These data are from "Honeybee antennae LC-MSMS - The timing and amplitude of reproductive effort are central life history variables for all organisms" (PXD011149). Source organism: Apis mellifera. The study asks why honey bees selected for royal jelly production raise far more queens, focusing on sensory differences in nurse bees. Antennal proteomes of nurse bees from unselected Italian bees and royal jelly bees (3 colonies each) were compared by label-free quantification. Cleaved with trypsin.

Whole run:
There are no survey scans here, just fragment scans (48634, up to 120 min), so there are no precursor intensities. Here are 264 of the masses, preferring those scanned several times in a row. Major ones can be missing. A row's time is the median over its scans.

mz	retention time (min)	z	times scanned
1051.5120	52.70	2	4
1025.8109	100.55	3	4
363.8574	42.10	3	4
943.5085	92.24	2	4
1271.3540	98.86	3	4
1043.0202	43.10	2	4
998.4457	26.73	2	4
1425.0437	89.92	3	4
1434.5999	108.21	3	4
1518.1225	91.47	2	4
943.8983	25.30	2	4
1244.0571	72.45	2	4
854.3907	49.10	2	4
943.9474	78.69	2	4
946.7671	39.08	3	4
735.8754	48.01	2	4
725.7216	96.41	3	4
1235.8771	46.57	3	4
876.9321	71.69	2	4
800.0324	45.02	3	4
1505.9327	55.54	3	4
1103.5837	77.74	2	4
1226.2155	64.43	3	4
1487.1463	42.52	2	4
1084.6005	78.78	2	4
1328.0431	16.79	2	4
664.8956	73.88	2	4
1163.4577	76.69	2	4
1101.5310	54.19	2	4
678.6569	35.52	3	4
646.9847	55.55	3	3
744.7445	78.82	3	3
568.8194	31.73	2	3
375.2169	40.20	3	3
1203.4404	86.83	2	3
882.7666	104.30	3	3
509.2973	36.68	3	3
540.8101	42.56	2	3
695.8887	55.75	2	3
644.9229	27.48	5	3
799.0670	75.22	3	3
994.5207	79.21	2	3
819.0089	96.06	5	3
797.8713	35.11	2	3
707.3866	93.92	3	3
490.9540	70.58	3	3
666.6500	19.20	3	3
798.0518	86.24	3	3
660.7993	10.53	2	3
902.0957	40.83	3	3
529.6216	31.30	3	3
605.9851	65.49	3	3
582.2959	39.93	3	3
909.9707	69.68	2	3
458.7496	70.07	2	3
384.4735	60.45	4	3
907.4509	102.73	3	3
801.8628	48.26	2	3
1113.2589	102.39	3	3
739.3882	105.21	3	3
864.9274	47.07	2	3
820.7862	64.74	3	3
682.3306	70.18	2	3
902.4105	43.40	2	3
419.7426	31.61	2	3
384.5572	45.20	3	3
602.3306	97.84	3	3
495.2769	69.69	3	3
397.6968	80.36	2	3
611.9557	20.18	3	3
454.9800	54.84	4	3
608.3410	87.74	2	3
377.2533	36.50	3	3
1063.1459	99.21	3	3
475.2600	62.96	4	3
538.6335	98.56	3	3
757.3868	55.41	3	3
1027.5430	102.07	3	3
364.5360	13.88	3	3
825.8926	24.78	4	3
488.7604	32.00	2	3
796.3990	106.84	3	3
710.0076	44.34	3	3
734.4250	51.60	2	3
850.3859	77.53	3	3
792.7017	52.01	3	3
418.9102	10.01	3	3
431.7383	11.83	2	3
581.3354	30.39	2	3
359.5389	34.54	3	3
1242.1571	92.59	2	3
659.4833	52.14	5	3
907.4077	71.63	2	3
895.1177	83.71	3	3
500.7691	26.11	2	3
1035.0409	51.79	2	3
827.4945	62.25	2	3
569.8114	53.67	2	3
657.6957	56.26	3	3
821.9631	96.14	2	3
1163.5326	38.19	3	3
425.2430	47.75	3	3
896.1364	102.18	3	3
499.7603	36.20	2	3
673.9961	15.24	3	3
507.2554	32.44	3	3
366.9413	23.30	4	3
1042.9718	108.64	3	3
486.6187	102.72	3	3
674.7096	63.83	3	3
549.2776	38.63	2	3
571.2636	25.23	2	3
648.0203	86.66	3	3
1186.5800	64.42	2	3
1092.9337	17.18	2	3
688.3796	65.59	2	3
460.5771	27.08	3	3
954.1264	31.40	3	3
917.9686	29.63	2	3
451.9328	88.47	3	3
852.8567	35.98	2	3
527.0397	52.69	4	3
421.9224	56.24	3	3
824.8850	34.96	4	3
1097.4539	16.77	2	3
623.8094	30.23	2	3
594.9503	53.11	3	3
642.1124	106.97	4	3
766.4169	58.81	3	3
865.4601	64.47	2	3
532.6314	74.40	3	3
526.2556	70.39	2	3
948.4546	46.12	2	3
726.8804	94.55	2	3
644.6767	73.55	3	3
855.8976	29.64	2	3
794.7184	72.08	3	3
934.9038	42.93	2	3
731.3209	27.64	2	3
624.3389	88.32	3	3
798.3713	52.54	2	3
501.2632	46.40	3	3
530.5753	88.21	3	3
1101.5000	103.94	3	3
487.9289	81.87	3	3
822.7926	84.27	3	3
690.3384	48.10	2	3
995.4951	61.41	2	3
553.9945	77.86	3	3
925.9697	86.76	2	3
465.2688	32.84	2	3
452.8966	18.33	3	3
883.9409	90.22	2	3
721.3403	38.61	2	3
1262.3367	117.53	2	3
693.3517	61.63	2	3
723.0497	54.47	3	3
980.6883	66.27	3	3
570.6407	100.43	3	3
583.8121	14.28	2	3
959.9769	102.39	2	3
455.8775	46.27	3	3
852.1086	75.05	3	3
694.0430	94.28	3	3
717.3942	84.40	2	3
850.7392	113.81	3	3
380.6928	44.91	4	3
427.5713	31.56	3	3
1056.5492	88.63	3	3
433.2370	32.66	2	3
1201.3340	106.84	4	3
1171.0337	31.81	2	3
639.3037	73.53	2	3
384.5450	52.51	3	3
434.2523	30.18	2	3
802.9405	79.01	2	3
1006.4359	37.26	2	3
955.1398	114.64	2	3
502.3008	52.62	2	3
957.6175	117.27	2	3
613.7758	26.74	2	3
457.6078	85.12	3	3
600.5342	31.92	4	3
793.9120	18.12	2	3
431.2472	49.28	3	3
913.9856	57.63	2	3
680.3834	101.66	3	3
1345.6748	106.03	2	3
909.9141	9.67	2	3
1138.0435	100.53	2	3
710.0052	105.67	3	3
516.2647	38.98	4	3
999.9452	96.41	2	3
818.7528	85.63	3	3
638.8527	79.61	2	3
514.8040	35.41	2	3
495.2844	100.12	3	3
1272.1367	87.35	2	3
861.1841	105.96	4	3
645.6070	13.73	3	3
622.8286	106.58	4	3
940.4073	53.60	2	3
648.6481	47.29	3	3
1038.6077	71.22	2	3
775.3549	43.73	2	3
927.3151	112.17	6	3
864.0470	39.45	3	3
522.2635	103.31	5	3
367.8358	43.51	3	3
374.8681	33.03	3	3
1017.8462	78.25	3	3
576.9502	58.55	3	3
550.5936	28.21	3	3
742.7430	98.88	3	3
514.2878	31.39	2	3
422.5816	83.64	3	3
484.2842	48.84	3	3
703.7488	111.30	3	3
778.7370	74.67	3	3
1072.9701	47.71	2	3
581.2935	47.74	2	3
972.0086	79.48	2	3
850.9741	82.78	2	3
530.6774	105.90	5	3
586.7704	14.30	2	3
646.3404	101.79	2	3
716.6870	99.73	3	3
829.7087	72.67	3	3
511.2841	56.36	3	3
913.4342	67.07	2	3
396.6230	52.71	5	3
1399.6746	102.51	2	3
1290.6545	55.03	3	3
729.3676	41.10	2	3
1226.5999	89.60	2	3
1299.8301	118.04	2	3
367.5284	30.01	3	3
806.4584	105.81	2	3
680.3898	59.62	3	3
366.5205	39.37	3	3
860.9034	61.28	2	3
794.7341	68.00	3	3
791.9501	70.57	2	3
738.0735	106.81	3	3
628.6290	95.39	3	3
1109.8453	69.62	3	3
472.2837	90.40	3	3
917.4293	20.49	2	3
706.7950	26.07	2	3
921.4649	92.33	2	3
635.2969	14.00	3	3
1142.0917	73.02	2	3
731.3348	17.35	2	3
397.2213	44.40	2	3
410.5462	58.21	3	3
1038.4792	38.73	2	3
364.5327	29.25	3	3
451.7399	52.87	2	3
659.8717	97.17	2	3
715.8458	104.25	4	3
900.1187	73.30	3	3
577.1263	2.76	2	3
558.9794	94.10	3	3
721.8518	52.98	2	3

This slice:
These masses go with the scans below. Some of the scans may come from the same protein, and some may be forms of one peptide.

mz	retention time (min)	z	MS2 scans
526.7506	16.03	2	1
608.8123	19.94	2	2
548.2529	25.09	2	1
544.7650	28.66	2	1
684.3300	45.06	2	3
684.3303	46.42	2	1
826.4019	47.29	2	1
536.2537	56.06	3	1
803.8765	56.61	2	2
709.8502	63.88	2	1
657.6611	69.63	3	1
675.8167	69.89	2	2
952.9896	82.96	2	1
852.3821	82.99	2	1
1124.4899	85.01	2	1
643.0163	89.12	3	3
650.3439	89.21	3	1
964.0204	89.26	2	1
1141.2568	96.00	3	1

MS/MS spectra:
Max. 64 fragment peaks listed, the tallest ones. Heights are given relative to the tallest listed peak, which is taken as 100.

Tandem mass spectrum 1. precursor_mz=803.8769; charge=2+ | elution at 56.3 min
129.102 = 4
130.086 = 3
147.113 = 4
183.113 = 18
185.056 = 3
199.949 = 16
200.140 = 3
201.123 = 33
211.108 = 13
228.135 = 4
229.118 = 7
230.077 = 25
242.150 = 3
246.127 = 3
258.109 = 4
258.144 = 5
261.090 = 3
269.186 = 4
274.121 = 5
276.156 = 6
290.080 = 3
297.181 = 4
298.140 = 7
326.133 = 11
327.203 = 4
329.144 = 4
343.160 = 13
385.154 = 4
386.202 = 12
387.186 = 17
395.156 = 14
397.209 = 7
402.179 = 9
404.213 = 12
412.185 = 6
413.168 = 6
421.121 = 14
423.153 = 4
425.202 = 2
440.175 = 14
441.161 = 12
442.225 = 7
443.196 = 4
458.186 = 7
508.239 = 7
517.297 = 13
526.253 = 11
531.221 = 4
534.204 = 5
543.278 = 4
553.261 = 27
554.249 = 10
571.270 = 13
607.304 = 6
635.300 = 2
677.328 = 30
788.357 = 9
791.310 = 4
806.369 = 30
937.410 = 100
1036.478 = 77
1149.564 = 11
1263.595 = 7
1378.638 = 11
What each peak is: y1-H2O 129.102; y1-NH3 130.086; y1 147.113; int. NL-CO 200.140; a2 201.123; b2-H2O 211.108; int. NL 228.135; b2 229.118; int. DN 230.077; int. LQ 242.150; int. C[Carbamidomethyl]L-CO 246.127; int. QE 258.109; y2-H2O 258.144; int. ME 261.090; int. C[Carbamidomethyl]L 274.121; y2 276.156; int. EC[Carbamidomethyl] 290.080; b3-H2O 326.133; int. NLV 327.203; int. VDN 329.144; int. DNL 343.160; y3-H2O 386.202; y3-NH3 387.186; int. C[Carbamidomethyl]LQ 402.179; y3 404.213; int. MEC[Carbamidomethyl] 421.121; b4-H2O 440.175; b4-NH3 441.161; b4 458.186; y4 517.297; int. EC[Carbamidomethyl]LQ 531.221; int. MEC[Carbamidomethyl]L 534.204; a5 543.278; b5-H2O 553.261; b5-NH3 554.249; b5 571.270; y5 677.328; y6-H2O 788.357; y6 806.369; y7 937.410; y8 1036.478; y9 1149.564; y10 1263.595; y11 1378.638
Sequences that fit:
* EVDNLVMEC[Carbamidomethyl]LQEK - almost certain, 99%

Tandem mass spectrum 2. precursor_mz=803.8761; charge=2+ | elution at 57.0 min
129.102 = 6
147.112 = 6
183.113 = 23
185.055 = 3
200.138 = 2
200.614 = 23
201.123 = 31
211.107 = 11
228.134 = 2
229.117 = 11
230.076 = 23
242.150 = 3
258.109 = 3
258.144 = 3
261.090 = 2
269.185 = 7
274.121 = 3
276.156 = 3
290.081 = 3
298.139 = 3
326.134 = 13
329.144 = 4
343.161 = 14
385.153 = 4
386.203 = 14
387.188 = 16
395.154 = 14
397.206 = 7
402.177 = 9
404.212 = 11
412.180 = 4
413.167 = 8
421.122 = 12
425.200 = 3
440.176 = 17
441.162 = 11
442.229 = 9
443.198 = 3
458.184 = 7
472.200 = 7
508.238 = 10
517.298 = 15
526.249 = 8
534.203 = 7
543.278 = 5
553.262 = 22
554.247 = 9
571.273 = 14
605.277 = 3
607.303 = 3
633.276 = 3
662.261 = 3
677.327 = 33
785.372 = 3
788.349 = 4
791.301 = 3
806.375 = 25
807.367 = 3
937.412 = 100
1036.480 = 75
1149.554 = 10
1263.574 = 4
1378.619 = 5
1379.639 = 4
The same precursor as scan 1. Shared peaks include that scan's y3, y4, y5, y6, y7, y8, y9 and y11.
What each peak is: y1-H2O 129.102; y1 147.112; int. NL-CO 200.138; a2 201.123; b2-H2O 211.107; int. NL 228.134; b2 229.117; int. DN 230.076; int. LQ 242.150; int. QE 258.109; y2-H2O 258.144; int. ME 261.090; int. C[Carbamidomethyl]L 274.121; y2 276.156; int. EC[Carbamidomethyl] 290.081; b3-H2O 326.134; int. VDN 329.144; int. DNL 343.161; y3-H2O 386.203; y3-NH3 387.188; int. C[Carbamidomethyl]LQ 402.177; y3 404.212; int. MEC[Carbamidomethyl] 421.122; b4-H2O 440.176; b4-NH3 441.162; int. VDNL 442.229; b4 458.184; y4 517.298; int. MEC[Carbamidomethyl]L 534.203; a5 543.278; b5-H2O 553.262; b5-NH3 554.247; b5 571.273; y5 677.327; y6-H2O 788.349; y6 806.375; y7 937.412; y8 1036.480; y9 1149.554; y11 1378.619
Sequences that fit:
* EVDNLVMEC[Carbamidomethyl]LQEK - almost certain, 99%

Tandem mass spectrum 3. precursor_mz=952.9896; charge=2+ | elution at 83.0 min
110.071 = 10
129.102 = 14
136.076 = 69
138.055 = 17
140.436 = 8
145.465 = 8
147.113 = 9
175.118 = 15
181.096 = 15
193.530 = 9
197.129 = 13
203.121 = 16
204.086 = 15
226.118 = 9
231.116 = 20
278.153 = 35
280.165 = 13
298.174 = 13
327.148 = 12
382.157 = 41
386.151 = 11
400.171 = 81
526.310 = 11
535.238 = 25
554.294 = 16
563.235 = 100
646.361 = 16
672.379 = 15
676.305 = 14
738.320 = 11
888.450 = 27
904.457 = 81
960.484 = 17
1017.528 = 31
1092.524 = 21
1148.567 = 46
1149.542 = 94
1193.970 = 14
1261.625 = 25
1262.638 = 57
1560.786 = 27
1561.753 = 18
What each peak is: none made
Sequences that fit: unknown

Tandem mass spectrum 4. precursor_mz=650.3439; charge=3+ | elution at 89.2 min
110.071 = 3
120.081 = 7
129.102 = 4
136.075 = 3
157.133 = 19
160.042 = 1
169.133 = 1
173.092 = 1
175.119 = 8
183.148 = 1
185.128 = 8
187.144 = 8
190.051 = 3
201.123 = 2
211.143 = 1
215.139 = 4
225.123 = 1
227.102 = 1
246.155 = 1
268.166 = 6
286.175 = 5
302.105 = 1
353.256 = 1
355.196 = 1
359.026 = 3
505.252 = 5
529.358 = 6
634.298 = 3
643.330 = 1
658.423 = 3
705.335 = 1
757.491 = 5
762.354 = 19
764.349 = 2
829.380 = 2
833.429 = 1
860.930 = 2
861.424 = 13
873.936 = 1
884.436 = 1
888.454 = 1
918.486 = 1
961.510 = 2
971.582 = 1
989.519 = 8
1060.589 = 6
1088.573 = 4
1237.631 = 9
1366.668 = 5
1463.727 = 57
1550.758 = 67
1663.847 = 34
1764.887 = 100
What each peak is: a2 157.133; y1 175.119; b2 185.128; int. IT-CO 187.144; int. LS 201.123; int. IT 215.139; y2 246.155; b3-H2O 268.166; b3 286.175; y4 505.252; y5 634.298; y6 705.335; y7 762.354; y8 861.424; y17-H2O^2 873.936; b9 918.486; b10 989.519; y13 1366.668; y14 1463.727; y15 1550.758; y16 1663.847; y17 1764.887
Sequences that fit:
* AITLSPELAAVVGAEQMAR and a sodium ion in place of a proton (+21.982 Da), position not fixed by the fragments - highly likely, 90%

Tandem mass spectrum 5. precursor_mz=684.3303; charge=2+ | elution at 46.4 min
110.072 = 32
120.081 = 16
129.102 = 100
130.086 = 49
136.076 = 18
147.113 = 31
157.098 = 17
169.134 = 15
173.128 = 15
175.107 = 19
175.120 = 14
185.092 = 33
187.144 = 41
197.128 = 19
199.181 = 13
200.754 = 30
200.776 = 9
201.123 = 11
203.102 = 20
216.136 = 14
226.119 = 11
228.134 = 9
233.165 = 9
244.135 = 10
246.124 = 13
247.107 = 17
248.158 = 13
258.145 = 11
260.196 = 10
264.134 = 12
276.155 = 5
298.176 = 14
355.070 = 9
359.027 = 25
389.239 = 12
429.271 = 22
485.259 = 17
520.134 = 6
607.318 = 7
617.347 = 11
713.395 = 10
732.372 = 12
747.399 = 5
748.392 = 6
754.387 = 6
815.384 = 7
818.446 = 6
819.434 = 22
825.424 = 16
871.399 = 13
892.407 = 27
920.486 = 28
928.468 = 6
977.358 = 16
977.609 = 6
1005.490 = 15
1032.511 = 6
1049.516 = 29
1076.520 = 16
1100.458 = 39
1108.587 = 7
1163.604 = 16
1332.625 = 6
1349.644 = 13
What each peak is: y1-H2O 129.102; y1-NH3 130.086; immonium Y 136.076; y1 147.113; y2 260.196; a2 264.134; int. C[Carbamidomethyl]DDE 520.134; y5 617.347; y6 732.372; y7 892.407; b8-H2O 977.358; y8 1005.490; y9 1076.520
Sequences that fit:
* QYALC[Carbamidomethyl]DDELLK - almost certain, 99%

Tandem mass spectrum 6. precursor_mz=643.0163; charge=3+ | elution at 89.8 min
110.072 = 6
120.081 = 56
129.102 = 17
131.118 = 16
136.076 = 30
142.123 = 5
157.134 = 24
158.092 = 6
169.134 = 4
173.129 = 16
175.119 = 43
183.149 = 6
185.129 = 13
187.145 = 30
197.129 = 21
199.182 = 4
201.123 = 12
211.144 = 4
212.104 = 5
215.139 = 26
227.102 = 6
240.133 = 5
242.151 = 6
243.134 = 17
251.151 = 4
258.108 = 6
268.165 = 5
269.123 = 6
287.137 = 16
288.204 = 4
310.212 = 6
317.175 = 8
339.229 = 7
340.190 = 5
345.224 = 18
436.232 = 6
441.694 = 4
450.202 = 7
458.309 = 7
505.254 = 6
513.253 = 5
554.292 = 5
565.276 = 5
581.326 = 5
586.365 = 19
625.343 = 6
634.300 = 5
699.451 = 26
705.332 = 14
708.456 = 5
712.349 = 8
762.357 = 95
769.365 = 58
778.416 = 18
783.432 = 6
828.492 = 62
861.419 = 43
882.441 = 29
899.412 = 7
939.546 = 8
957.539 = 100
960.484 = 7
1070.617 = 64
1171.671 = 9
Against scan 4, this peptide measures about 21.98 Da lighter. Recurring here: scan 4's b2, y1, y4, y5, y6, y7 and y8.
What each peak is: a2 157.134; y1-NH3 158.092; y1 175.119; b2 185.129; int. AAV 242.151; int. GAE 258.108; b3-H2O 268.165; y4 505.254; int. PELAAV 581.326; y5 634.300; y6 705.332; y7 762.357; y8 861.419; y9 960.484
Sequences that fit:
* AITLSPELAAVVGAEQMAR - highly likely, 90%

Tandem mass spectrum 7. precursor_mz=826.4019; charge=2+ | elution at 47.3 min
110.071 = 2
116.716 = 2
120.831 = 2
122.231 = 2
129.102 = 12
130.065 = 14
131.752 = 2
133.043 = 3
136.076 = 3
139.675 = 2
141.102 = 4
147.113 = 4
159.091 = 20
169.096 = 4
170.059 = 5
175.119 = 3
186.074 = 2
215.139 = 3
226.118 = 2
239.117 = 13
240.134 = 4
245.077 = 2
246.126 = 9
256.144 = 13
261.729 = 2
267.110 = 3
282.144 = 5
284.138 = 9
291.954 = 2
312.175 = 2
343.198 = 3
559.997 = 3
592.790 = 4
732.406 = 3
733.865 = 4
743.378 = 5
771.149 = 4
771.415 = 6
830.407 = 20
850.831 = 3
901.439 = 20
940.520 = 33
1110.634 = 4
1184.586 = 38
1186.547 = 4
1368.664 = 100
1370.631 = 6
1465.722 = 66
What each peak is: immonium W 159.091; y1 175.119; int. QP 226.118; a2 256.144; int. PPS 282.144; b2 284.138; y11^2 592.790; y7 743.378; y8 830.407; y9 901.439; y11 1184.586; y13 1368.664; y14 1465.722
Sequences that fit:
* WPPSPWASQGGTQPR - almost certain, 99%

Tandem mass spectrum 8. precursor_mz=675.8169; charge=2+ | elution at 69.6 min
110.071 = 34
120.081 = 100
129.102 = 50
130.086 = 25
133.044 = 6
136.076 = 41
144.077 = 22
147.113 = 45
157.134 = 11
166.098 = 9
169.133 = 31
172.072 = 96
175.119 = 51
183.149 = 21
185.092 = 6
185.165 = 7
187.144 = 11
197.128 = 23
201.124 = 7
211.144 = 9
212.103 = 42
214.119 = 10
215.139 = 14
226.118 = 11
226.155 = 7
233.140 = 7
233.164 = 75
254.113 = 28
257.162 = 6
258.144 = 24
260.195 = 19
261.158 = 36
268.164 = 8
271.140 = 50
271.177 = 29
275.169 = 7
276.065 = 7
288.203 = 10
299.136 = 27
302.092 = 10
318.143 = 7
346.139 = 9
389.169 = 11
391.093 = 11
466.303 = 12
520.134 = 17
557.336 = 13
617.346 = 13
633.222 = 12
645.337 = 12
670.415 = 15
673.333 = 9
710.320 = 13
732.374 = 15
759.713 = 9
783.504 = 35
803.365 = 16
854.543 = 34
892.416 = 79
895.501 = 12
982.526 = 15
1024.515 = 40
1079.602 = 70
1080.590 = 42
Compared with scan 5, the neutral mass is about 17.03 Da lighter. Shared peaks include that scan's y1, y2, y5, y6 and y7.
What each peak is: y1-H2O 129.102; y1-NH3 130.086; immonium Y 136.076; y1 147.113; y2 260.195; a3 318.143; b3 346.139; y5 617.346; y6 732.374; y7 892.416
Sequences that fit:
* [Gln->pyro-Glu]-QYALC[Carbamidomethyl]DDELLK - almost certain, 99%

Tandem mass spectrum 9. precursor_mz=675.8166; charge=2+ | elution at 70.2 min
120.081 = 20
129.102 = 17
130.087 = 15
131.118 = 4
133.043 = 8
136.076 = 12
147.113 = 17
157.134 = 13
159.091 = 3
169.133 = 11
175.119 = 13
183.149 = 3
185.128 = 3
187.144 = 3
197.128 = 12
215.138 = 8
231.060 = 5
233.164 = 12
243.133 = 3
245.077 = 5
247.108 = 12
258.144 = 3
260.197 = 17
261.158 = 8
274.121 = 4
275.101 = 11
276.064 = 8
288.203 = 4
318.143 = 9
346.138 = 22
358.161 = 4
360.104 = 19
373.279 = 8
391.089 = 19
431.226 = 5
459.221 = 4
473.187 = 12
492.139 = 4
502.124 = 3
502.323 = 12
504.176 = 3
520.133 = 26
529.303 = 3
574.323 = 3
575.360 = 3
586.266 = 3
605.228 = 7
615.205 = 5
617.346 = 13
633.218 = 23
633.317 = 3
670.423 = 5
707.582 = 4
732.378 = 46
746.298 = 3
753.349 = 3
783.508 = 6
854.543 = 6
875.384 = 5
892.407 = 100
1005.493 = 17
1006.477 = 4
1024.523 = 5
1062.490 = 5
The same precursor as scan 8. Recurring here: that scan's b3, y1, y2, y5, y6 and y7.
What each peak is: y1-H2O 129.102; y1-NH3 130.087; immonium C(cam) 133.043; immonium Y 136.076; y1 147.113; int. AL-CO 157.134; int. AL 185.128; int. EL-CO 215.138; int. DD 231.060; int. EL 243.133; int. DE 245.077; a2 247.108; y2 260.197; int. LC[Carbamidomethyl] 274.121; b2 275.101; int. C[Carbamidomethyl]D 276.064; a3 318.143; b3 346.138; int. DEL 358.161; int. DDE 360.104; y3 373.279; int. C[Carbamidomethyl]DD 391.089; a4 431.226; b4 459.221; int. DDEL 473.187; y4 502.323; int. LC[Carbamidomethyl]DD 504.176; int. C[Carbamidomethyl]DDE 520.133; y5 617.346; y6 732.378; y7-NH3 875.384; y7 892.407; y8 1005.493
Sequences that fit:
* [Gln->pyro-Glu]-QYALC[Carbamidomethyl]DDELLK - almost certain, 99%

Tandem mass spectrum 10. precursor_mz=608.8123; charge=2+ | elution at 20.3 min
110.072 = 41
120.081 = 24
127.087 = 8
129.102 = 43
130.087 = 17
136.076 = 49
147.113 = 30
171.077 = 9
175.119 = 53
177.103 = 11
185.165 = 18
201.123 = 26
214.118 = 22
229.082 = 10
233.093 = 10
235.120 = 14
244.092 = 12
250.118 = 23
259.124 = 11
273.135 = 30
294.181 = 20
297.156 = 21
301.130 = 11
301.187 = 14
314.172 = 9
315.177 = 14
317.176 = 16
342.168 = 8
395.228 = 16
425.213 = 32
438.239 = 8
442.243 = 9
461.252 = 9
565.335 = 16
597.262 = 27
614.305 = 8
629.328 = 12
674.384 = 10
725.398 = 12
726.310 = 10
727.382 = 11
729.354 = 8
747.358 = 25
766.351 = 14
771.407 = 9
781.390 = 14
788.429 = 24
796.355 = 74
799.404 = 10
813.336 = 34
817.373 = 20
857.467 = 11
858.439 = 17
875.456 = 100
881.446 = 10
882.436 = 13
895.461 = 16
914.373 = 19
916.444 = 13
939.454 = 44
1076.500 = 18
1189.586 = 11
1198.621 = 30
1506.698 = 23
What each peak is: y1-H2O 129.102; y1-NH3 130.087; y1 147.113; b2 229.082; a3 314.172; b3 342.168; y7^2 438.239; y5 674.384; y6-NH3 771.407; y6 788.429; y7-NH3 858.439; y7 875.456
Sequences that fit:
* [Acetyl]-ADISNEELRK - almost certain, 99%

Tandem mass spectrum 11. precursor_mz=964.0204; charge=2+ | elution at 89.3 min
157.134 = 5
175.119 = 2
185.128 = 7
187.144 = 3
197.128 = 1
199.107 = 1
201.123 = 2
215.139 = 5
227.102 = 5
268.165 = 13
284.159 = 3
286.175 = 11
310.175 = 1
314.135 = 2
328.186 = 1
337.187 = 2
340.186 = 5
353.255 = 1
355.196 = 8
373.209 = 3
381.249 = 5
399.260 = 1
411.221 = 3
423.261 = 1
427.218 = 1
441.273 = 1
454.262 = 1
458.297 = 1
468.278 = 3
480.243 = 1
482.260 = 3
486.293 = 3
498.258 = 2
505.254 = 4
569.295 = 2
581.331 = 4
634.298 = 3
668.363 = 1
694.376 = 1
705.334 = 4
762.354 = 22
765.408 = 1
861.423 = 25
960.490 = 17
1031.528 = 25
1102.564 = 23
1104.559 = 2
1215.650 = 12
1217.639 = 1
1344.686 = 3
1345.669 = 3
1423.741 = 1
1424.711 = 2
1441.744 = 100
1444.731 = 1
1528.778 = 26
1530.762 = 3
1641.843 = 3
Same neutral mass as scan 6, in a different charge state. The peaks in common include scan 6's b2, y1, y4, y5, y6, y7, y8 and y9.
What each peak is: a2 157.134; y1 175.119; b2 185.128; int. IT-CO 187.144; int. IT-H2O 197.128; int. PE-CO 199.107; int. LS 201.123; int. IT 215.139; int. PE 227.102; b3-H2O 268.165; b3 286.175; int. SPE 314.135; int. PEL 340.186; b4-H2O 381.249; b4 399.260; int. PELA 411.221; int. LSPE 427.218; a5 458.297; b5-H2O 468.278; int. PELAA 482.260; b5 486.293; y4 505.254; int. PELAAV 581.331; y5 634.298; b7-H2O 694.376; y6 705.334; y7 762.354; y8 861.423; y9 960.490; y10 1031.528; y11 1102.564; y12 1215.650; y13 1344.686; y14-H2O 1423.741; y14-NH3 1424.711; y14 1441.744; y15 1528.778
Sequences that fit:
* AITLSPELAAVVGAEQMAR - almost certain, 99%

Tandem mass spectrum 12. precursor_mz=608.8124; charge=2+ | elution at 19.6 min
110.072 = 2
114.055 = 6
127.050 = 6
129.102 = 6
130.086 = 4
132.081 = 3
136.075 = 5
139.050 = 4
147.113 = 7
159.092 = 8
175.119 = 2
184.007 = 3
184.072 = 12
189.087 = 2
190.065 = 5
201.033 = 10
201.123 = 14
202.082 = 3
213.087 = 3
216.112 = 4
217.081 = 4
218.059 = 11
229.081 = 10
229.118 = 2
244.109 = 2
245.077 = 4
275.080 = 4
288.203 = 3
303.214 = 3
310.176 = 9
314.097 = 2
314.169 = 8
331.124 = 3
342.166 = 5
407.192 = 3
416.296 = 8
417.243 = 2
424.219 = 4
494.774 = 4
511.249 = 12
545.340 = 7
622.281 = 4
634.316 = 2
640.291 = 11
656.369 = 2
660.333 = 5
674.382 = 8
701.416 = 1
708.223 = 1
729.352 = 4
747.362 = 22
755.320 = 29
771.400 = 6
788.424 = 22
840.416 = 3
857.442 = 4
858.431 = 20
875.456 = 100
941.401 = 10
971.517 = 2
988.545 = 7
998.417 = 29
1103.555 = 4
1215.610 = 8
The same precursor as scan 10. The peaks in common include that scan's b2, b3, y1, y5, y6 and y7.
What each peak is: b1 114.055; y1-H2O 129.102; y1-NH3 130.086; y1 147.113; int. SN-H2O 184.072; int. IS 201.123; int. SN 202.082; b2 229.081; int. DI 229.118; y2 303.214; a3 314.169; int. SNE 331.124; b3 342.166; y3 416.296; y8^2 494.774; y4 545.340; y5-H2O 656.369; y5 674.382; y6-NH3 771.400; y6 788.424; y7-H2O 857.442; y7-NH3 858.431; y7 875.456; y8-NH3 971.517; y8 988.545
Sequences that fit:
* [Acetyl]-ADISNEELRK - almost certain, 99%

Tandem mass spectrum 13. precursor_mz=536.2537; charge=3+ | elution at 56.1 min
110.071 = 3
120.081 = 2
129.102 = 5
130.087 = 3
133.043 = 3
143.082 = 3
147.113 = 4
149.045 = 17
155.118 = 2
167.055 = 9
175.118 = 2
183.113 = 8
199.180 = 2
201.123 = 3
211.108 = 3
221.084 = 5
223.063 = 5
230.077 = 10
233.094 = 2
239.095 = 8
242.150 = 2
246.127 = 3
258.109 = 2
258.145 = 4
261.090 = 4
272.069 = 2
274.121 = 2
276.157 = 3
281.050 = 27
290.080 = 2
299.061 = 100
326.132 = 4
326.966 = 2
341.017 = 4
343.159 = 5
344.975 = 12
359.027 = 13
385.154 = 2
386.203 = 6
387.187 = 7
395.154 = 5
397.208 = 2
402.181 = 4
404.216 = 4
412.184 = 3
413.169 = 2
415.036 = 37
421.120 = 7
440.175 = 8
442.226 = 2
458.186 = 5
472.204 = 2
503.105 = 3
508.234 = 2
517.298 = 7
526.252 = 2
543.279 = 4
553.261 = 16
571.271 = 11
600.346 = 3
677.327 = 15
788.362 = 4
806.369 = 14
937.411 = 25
Same neutral mass as scan 1, at another charge and at about the same time. Recurring here: that scan's b5, y1, y2, y3, y4, y5, y6 and y7.
What each peak is: y1-H2O 129.102; y1-NH3 130.087; immonium C(cam) 133.043; y1 147.113; a2 201.123; b2-H2O 211.108; y2-H2O 258.145; y2 276.157; b3-H2O 326.132; int. DNL 343.159; y3-H2O 386.203; y3-NH3 387.187; int. C[Carbamidomethyl]LQ 402.181; y3 404.216; int. MEC[Carbamidomethyl] 421.120; b4-H2O 440.175; int. VDNL 442.226; b4 458.186; y4 517.298; a5 543.279; b5-H2O 553.261; b5 571.271; y5 677.327; y6-H2O 788.362; y6 806.369; y7 937.411
Sequences that fit:
* EVDNLVMEC[Carbamidomethyl]LQEK - almost certain, 99%

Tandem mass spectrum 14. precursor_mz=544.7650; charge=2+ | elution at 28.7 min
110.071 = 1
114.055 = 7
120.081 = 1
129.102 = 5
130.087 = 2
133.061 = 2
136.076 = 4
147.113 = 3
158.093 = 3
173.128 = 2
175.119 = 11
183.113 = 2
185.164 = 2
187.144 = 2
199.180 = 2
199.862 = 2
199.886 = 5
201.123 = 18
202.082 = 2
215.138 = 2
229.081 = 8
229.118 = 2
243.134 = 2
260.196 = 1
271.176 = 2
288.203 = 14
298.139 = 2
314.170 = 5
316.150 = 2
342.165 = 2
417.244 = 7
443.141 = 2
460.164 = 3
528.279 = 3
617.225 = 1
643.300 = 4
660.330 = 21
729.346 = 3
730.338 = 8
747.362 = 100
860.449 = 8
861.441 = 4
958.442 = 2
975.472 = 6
Relative to scan 10, the neutral mass is about 128.09 Da lighter. The peaks in common include scan 10's b2 and b3. Shifted by that mass: that scan's y6 to 660.330 (y5 here), y7 to 747.362 (y6 here).
What each peak is: b1 114.055; y1-NH3 158.093; int. IS-CO 173.128; y1 175.119; int. IS-H2O 183.113; int. IS 201.123; int. SN 202.082; int. EL-CO 215.138; b2 229.081; int. DI 229.118; int. EL 243.134; y2-NH3 271.176; y2 288.203; int. DIS-H2O 298.139; a3 314.170; int. DIS 316.150; b3 342.165; y3 417.244; int. SNEE 460.164; y4-H2O 528.279; y5-NH3 643.300; y5 660.330; y6-H2O 729.346; y6-NH3 730.338; y6 747.362; y7 860.449; y8-NH3 958.442; y8 975.472
Sequences that fit:
* [Acetyl]-ADISNEELR - almost certain, 99%

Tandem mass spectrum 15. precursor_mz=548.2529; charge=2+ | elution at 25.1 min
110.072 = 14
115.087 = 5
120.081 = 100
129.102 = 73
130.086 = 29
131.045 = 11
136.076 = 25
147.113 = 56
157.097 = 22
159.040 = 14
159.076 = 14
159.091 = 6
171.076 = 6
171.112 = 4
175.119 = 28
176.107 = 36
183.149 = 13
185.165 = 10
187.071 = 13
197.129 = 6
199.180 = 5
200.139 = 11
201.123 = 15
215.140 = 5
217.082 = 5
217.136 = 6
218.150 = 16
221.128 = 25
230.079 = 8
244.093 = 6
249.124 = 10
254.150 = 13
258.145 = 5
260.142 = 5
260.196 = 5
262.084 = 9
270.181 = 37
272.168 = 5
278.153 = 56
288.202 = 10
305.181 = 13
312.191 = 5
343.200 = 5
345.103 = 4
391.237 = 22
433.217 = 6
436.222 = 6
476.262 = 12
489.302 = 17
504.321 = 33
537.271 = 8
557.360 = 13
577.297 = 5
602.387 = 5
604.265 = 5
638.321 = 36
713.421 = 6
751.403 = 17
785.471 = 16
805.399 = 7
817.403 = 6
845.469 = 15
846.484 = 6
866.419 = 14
What each peak is: y1-H2O 129.102; y1-NH3 130.086; a1 131.045; y1 147.113; b1 159.040; y2-H2O 200.139; y2-NH3 201.123; y2 218.150; b2 230.079; y3 305.181; b3 345.103; y4 436.222; y5 537.271; y6 638.321; y7 751.403; y8 866.419
Sequences that fit:
* [Carbamyl]-DADLTTMSAK - highly likely, 90%

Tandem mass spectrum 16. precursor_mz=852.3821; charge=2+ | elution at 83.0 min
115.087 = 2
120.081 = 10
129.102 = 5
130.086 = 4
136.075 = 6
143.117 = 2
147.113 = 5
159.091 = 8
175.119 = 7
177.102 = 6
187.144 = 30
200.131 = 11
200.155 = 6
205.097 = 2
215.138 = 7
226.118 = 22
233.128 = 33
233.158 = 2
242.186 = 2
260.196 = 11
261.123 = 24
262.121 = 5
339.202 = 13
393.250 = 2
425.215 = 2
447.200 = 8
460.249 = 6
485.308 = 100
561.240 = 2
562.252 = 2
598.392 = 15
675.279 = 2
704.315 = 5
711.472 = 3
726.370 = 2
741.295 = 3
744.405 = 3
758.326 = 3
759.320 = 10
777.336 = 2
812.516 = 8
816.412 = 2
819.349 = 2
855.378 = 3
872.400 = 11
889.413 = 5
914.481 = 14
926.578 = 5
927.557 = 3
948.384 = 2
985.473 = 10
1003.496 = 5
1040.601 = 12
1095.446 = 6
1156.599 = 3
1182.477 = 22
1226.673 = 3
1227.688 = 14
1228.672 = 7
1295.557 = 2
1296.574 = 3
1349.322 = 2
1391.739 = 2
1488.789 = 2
What each peak is: immonium F 120.081; y1 175.119; a2 177.102; b2 205.097; b3 262.121; y4 460.249; y6 704.315; y7 819.349; y8 948.384; y9 1095.446; y10 1182.477; y11 1295.557
Sequences that fit:
* GFGFLSFEDEDAVDR - highly likely, 90%
Probably co-isolated: TLPYWNNTIIPQLK [z=2] - y1 147.113; b2 215.138; y2 260.196; y4 485.308; y5 598.392; y6 711.472; y7 812.516; b7 889.413; y9 1040.601

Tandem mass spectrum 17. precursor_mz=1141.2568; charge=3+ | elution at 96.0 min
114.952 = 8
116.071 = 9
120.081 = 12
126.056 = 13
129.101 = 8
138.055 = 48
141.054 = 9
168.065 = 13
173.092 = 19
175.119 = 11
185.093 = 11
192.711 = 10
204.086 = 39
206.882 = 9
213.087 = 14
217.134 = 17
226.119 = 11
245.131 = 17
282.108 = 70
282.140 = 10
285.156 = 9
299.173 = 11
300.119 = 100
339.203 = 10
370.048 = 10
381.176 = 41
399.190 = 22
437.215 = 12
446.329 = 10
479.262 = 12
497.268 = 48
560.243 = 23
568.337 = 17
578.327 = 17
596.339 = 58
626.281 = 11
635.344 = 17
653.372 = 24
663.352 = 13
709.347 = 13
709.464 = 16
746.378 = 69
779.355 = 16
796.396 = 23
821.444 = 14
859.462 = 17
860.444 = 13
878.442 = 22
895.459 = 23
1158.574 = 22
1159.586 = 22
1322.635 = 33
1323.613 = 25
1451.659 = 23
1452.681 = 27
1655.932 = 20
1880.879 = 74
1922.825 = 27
What each peak is: none made
Sequences that fit: no confident match

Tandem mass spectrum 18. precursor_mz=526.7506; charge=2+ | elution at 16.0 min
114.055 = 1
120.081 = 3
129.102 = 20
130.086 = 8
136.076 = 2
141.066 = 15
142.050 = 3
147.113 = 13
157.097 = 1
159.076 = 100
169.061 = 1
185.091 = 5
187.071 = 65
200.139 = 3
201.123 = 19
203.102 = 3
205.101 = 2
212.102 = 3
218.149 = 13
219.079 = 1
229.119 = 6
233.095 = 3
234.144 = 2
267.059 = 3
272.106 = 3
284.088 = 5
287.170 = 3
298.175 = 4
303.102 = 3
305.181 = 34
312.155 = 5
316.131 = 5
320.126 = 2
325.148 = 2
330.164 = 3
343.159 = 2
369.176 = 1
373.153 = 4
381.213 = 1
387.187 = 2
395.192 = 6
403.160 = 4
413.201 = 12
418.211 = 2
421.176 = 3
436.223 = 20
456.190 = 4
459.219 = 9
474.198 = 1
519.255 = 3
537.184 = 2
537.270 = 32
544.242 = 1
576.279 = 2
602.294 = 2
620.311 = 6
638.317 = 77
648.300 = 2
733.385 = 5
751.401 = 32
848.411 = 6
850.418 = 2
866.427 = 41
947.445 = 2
Against scan 15, this peptide measures about 43.00 Da lighter. Shared peaks include scan 15's y1, y2, y3, y4, y5, y6, y7 and y8. Shifted by that mass: scan 15's b2 to 187.071.
What each peak is: y1-H2O 129.102; y1-NH3 130.086; y1 147.113; a2 159.076; b2-H2O 169.061; int. TT-H2O 185.091; b2 187.071; y2-H2O 200.139; y2-NH3 201.123; int. TT 203.102; int. TM-CO 205.101; y2 218.149; int. MS 219.079; int. DL 229.119; int. TM 233.095; b3-H2O 284.088; y3-H2O 287.170; y3 305.181; int. DLT-H2O 312.155; int. TMS 320.126; int. DLT 330.164; y4-H2O 418.211; int. TTMS 421.176; y4 436.223; y5-H2O 519.255; y5 537.270; y6-H2O 620.311; y6 638.317; y7-H2O 733.385; y7 751.401; y8-H2O 848.411; y8 866.427
Sequences that fit:
* DADLTTMSAK - almost certain, 99%

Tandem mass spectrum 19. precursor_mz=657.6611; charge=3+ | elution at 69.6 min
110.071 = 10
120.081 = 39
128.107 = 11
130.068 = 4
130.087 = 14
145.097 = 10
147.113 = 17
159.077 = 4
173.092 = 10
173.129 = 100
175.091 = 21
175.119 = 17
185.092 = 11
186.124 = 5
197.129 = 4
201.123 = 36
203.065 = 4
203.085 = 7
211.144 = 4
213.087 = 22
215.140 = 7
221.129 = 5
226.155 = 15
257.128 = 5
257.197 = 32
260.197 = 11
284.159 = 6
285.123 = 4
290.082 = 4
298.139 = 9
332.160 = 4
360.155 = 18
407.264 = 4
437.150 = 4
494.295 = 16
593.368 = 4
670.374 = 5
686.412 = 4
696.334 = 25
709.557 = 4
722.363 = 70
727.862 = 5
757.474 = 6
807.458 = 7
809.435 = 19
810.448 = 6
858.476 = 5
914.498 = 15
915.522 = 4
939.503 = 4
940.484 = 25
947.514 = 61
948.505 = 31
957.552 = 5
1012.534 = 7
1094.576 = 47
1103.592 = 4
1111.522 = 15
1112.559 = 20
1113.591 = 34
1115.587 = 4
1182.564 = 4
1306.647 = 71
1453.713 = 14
What each peak is: immonium F 120.081; y1 175.119; b2 203.065; b3-H2O 298.139; int. FPD 360.155; y6 722.363; y8 947.514; y9 1094.576; y11 1306.647; y12 1453.713
Sequences that fit:
* DSITTFPDFPKPGVMYR - highly likely, 90%

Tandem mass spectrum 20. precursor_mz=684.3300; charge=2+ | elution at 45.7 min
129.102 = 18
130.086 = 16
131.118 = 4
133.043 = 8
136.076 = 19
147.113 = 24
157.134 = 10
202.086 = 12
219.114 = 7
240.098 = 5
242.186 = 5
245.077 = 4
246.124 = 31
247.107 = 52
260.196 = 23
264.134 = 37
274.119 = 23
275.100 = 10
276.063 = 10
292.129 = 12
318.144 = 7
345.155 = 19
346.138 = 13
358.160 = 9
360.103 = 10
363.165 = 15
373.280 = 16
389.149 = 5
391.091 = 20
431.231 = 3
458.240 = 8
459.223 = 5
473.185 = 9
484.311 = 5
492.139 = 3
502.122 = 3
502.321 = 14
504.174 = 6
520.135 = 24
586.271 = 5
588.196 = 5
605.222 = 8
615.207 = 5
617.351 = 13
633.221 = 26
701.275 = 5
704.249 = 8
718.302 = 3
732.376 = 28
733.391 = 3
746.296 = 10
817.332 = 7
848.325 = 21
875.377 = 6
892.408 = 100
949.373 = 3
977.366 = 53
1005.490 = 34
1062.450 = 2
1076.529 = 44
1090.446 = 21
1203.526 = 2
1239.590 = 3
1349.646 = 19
The same precursor as scan 5. Shared peaks include that scan's y1, y2, y5, y6, y7, y8 and y9.
What each peak is: y1-H2O 129.102; y1-NH3 130.086; immonium C(cam) 133.043; immonium Y 136.076; y1 147.113; y2-H2O 242.186; int. DE 245.077; y2 260.196; a2 264.134; b2-H2O 274.119; b2-NH3 275.100; int. C[Carbamidomethyl]D 276.063; b2 292.129; b3-H2O 345.155; b3-NH3 346.138; int. DEL 358.160; int. DDE 360.103; b3 363.165; y3 373.280; int. LC[Carbamidomethyl]D 389.149; int. C[Carbamidomethyl]DD 391.091; b4-H2O 458.240; b4-NH3 459.223; int. DDEL 473.185; y4-H2O 484.311; y4 502.321; int. LC[Carbamidomethyl]DD 504.174; int. C[Carbamidomethyl]DDE 520.135; y5 617.351; y6 732.376; b7-H2O 848.325; y7-NH3 875.377; y7 892.408; b8-H2O 977.366; y8 1005.490; y9 1076.529; b9-H2O 1090.446; b10-H2O 1203.526; y10 1239.590
Sequences that fit:
* QYALC[Carbamidomethyl]DDELLK - almost certain, 99%

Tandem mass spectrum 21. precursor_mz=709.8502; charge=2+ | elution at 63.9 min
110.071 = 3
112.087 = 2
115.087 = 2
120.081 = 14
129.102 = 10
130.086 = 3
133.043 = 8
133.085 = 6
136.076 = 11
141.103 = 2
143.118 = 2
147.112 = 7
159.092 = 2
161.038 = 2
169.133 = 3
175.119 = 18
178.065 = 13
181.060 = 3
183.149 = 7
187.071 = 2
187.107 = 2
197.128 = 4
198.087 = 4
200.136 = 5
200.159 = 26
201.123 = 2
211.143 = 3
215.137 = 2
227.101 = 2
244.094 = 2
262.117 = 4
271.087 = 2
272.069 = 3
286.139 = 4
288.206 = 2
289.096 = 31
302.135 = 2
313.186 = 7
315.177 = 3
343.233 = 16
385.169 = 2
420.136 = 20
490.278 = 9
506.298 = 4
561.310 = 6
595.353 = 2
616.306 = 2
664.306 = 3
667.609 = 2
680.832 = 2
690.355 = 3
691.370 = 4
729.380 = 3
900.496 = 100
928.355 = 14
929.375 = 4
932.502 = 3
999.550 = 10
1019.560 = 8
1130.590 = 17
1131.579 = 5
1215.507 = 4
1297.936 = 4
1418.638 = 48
What each peak is: immonium R-NH3 112.087; a1 133.043; immonium W 159.092; int. VP-CO 169.133; y1 175.119; int. PI-CO 183.149; int. VP 197.128; int. VT 201.123; int. PI 211.143; b2-H2O 271.087; b2-NH3 272.069; b2 289.096; b3 420.136; y4 561.310; y5 690.355; y7 900.496; y8 999.550; y9 1130.590
Sequences that fit:
* C[Carbamidomethyl]QMVPIEWVTR - almost certain, 99%

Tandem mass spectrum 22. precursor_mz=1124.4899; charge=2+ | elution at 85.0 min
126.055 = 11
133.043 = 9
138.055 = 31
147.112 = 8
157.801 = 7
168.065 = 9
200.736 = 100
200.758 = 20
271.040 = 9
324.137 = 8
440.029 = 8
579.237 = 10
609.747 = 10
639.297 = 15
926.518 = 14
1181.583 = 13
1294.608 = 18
What each peak is: none made
Sequences that fit: unassigned

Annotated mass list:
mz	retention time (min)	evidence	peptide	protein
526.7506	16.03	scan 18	DADLTTMSAK	Upstream activation factor subunit spp27 (A0A7M7R4L6)
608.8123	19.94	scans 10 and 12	[Acetyl]-ADISNEELRK	Upstream activation factor subunit spp27 (A0A7M7R4L6)
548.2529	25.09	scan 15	[Carbamyl]-DADLTTMSAK	Upstream activation factor subunit spp27 (A0A7M7R4L6)
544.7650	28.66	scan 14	[Acetyl]-ADISNEELR	Upstream activation factor subunit spp27 (A0A7M7R4L6)
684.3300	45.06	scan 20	QYALC[Carbamidomethyl]DDELLK	Upstream activation factor subunit spp27 (A0A7M7R4L6)
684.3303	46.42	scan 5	QYALC[Carbamidomethyl]DDELLK	Upstream activation factor subunit spp27 (A0A7M7R4L6)
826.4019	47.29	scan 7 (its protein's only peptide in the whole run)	WPPSPWASQGGTQPR	Heterogeneous nuclear ribonucleoprotein R isoform X9 (A0A7M7IEZ3) (rests on one peptide)
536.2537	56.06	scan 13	EVDNLVMEC[Carbamidomethyl]LQEK	Upstream activation factor subunit spp27 (A0A7M7R4L6)
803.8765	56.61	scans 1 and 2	EVDNLVMEC[Carbamidomethyl]LQEK	Upstream activation factor subunit spp27 (A0A7M7R4L6)
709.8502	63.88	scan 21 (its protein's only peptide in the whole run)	C[Carbamidomethyl]QMVPIEWVTR	Multifunctional protein ADE2 (A0A7M7RB19) (rests on one peptide)
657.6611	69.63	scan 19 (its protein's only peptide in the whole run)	DSITTFPDFPKPGVMYR	Adenine phosphoribosyltransferase (A0A7M7R8D7) (rests on one peptide)
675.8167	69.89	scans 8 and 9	[Gln->pyro-Glu]-QYALC[Carbamidomethyl]DDELLK	Upstream activation factor subunit spp27 (A0A7M7R4L6)
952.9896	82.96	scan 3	unassigned	-
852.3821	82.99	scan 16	GFGFLSFEDEDAVDR	Heterogeneous nuclear ribonucleoprotein 27C isoform X1 (A0A7M7GR07)
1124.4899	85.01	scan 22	unassigned	-
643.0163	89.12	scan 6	AITLSPELAAVVGAEQMAR	Upstream activation factor subunit spp27 (A0A7M7R4L6)
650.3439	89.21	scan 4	AITLSPELAAVVGAEQMAR + a sodium ion in place of a proton (+21.982 Da) (site open)	Upstream activation factor subunit spp27 (A0A7M7R4L6)
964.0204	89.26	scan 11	AITLSPELAAVVGAEQMAR	Upstream activation factor subunit spp27 (A0A7M7R4L6)
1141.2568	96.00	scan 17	unassigned	-

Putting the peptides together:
- Scans 1, 2, 4, 5, 6, 8, 9, 10, 11, 12, 13, 14, 15, 18 and 20: 6 peptides of Upstream activation factor subunit spp27 (408520, A0A7M7R4L6). These scans cover residues 2-11, 19-28, 48-60, 188-206 and 229-239 of its 261 residues.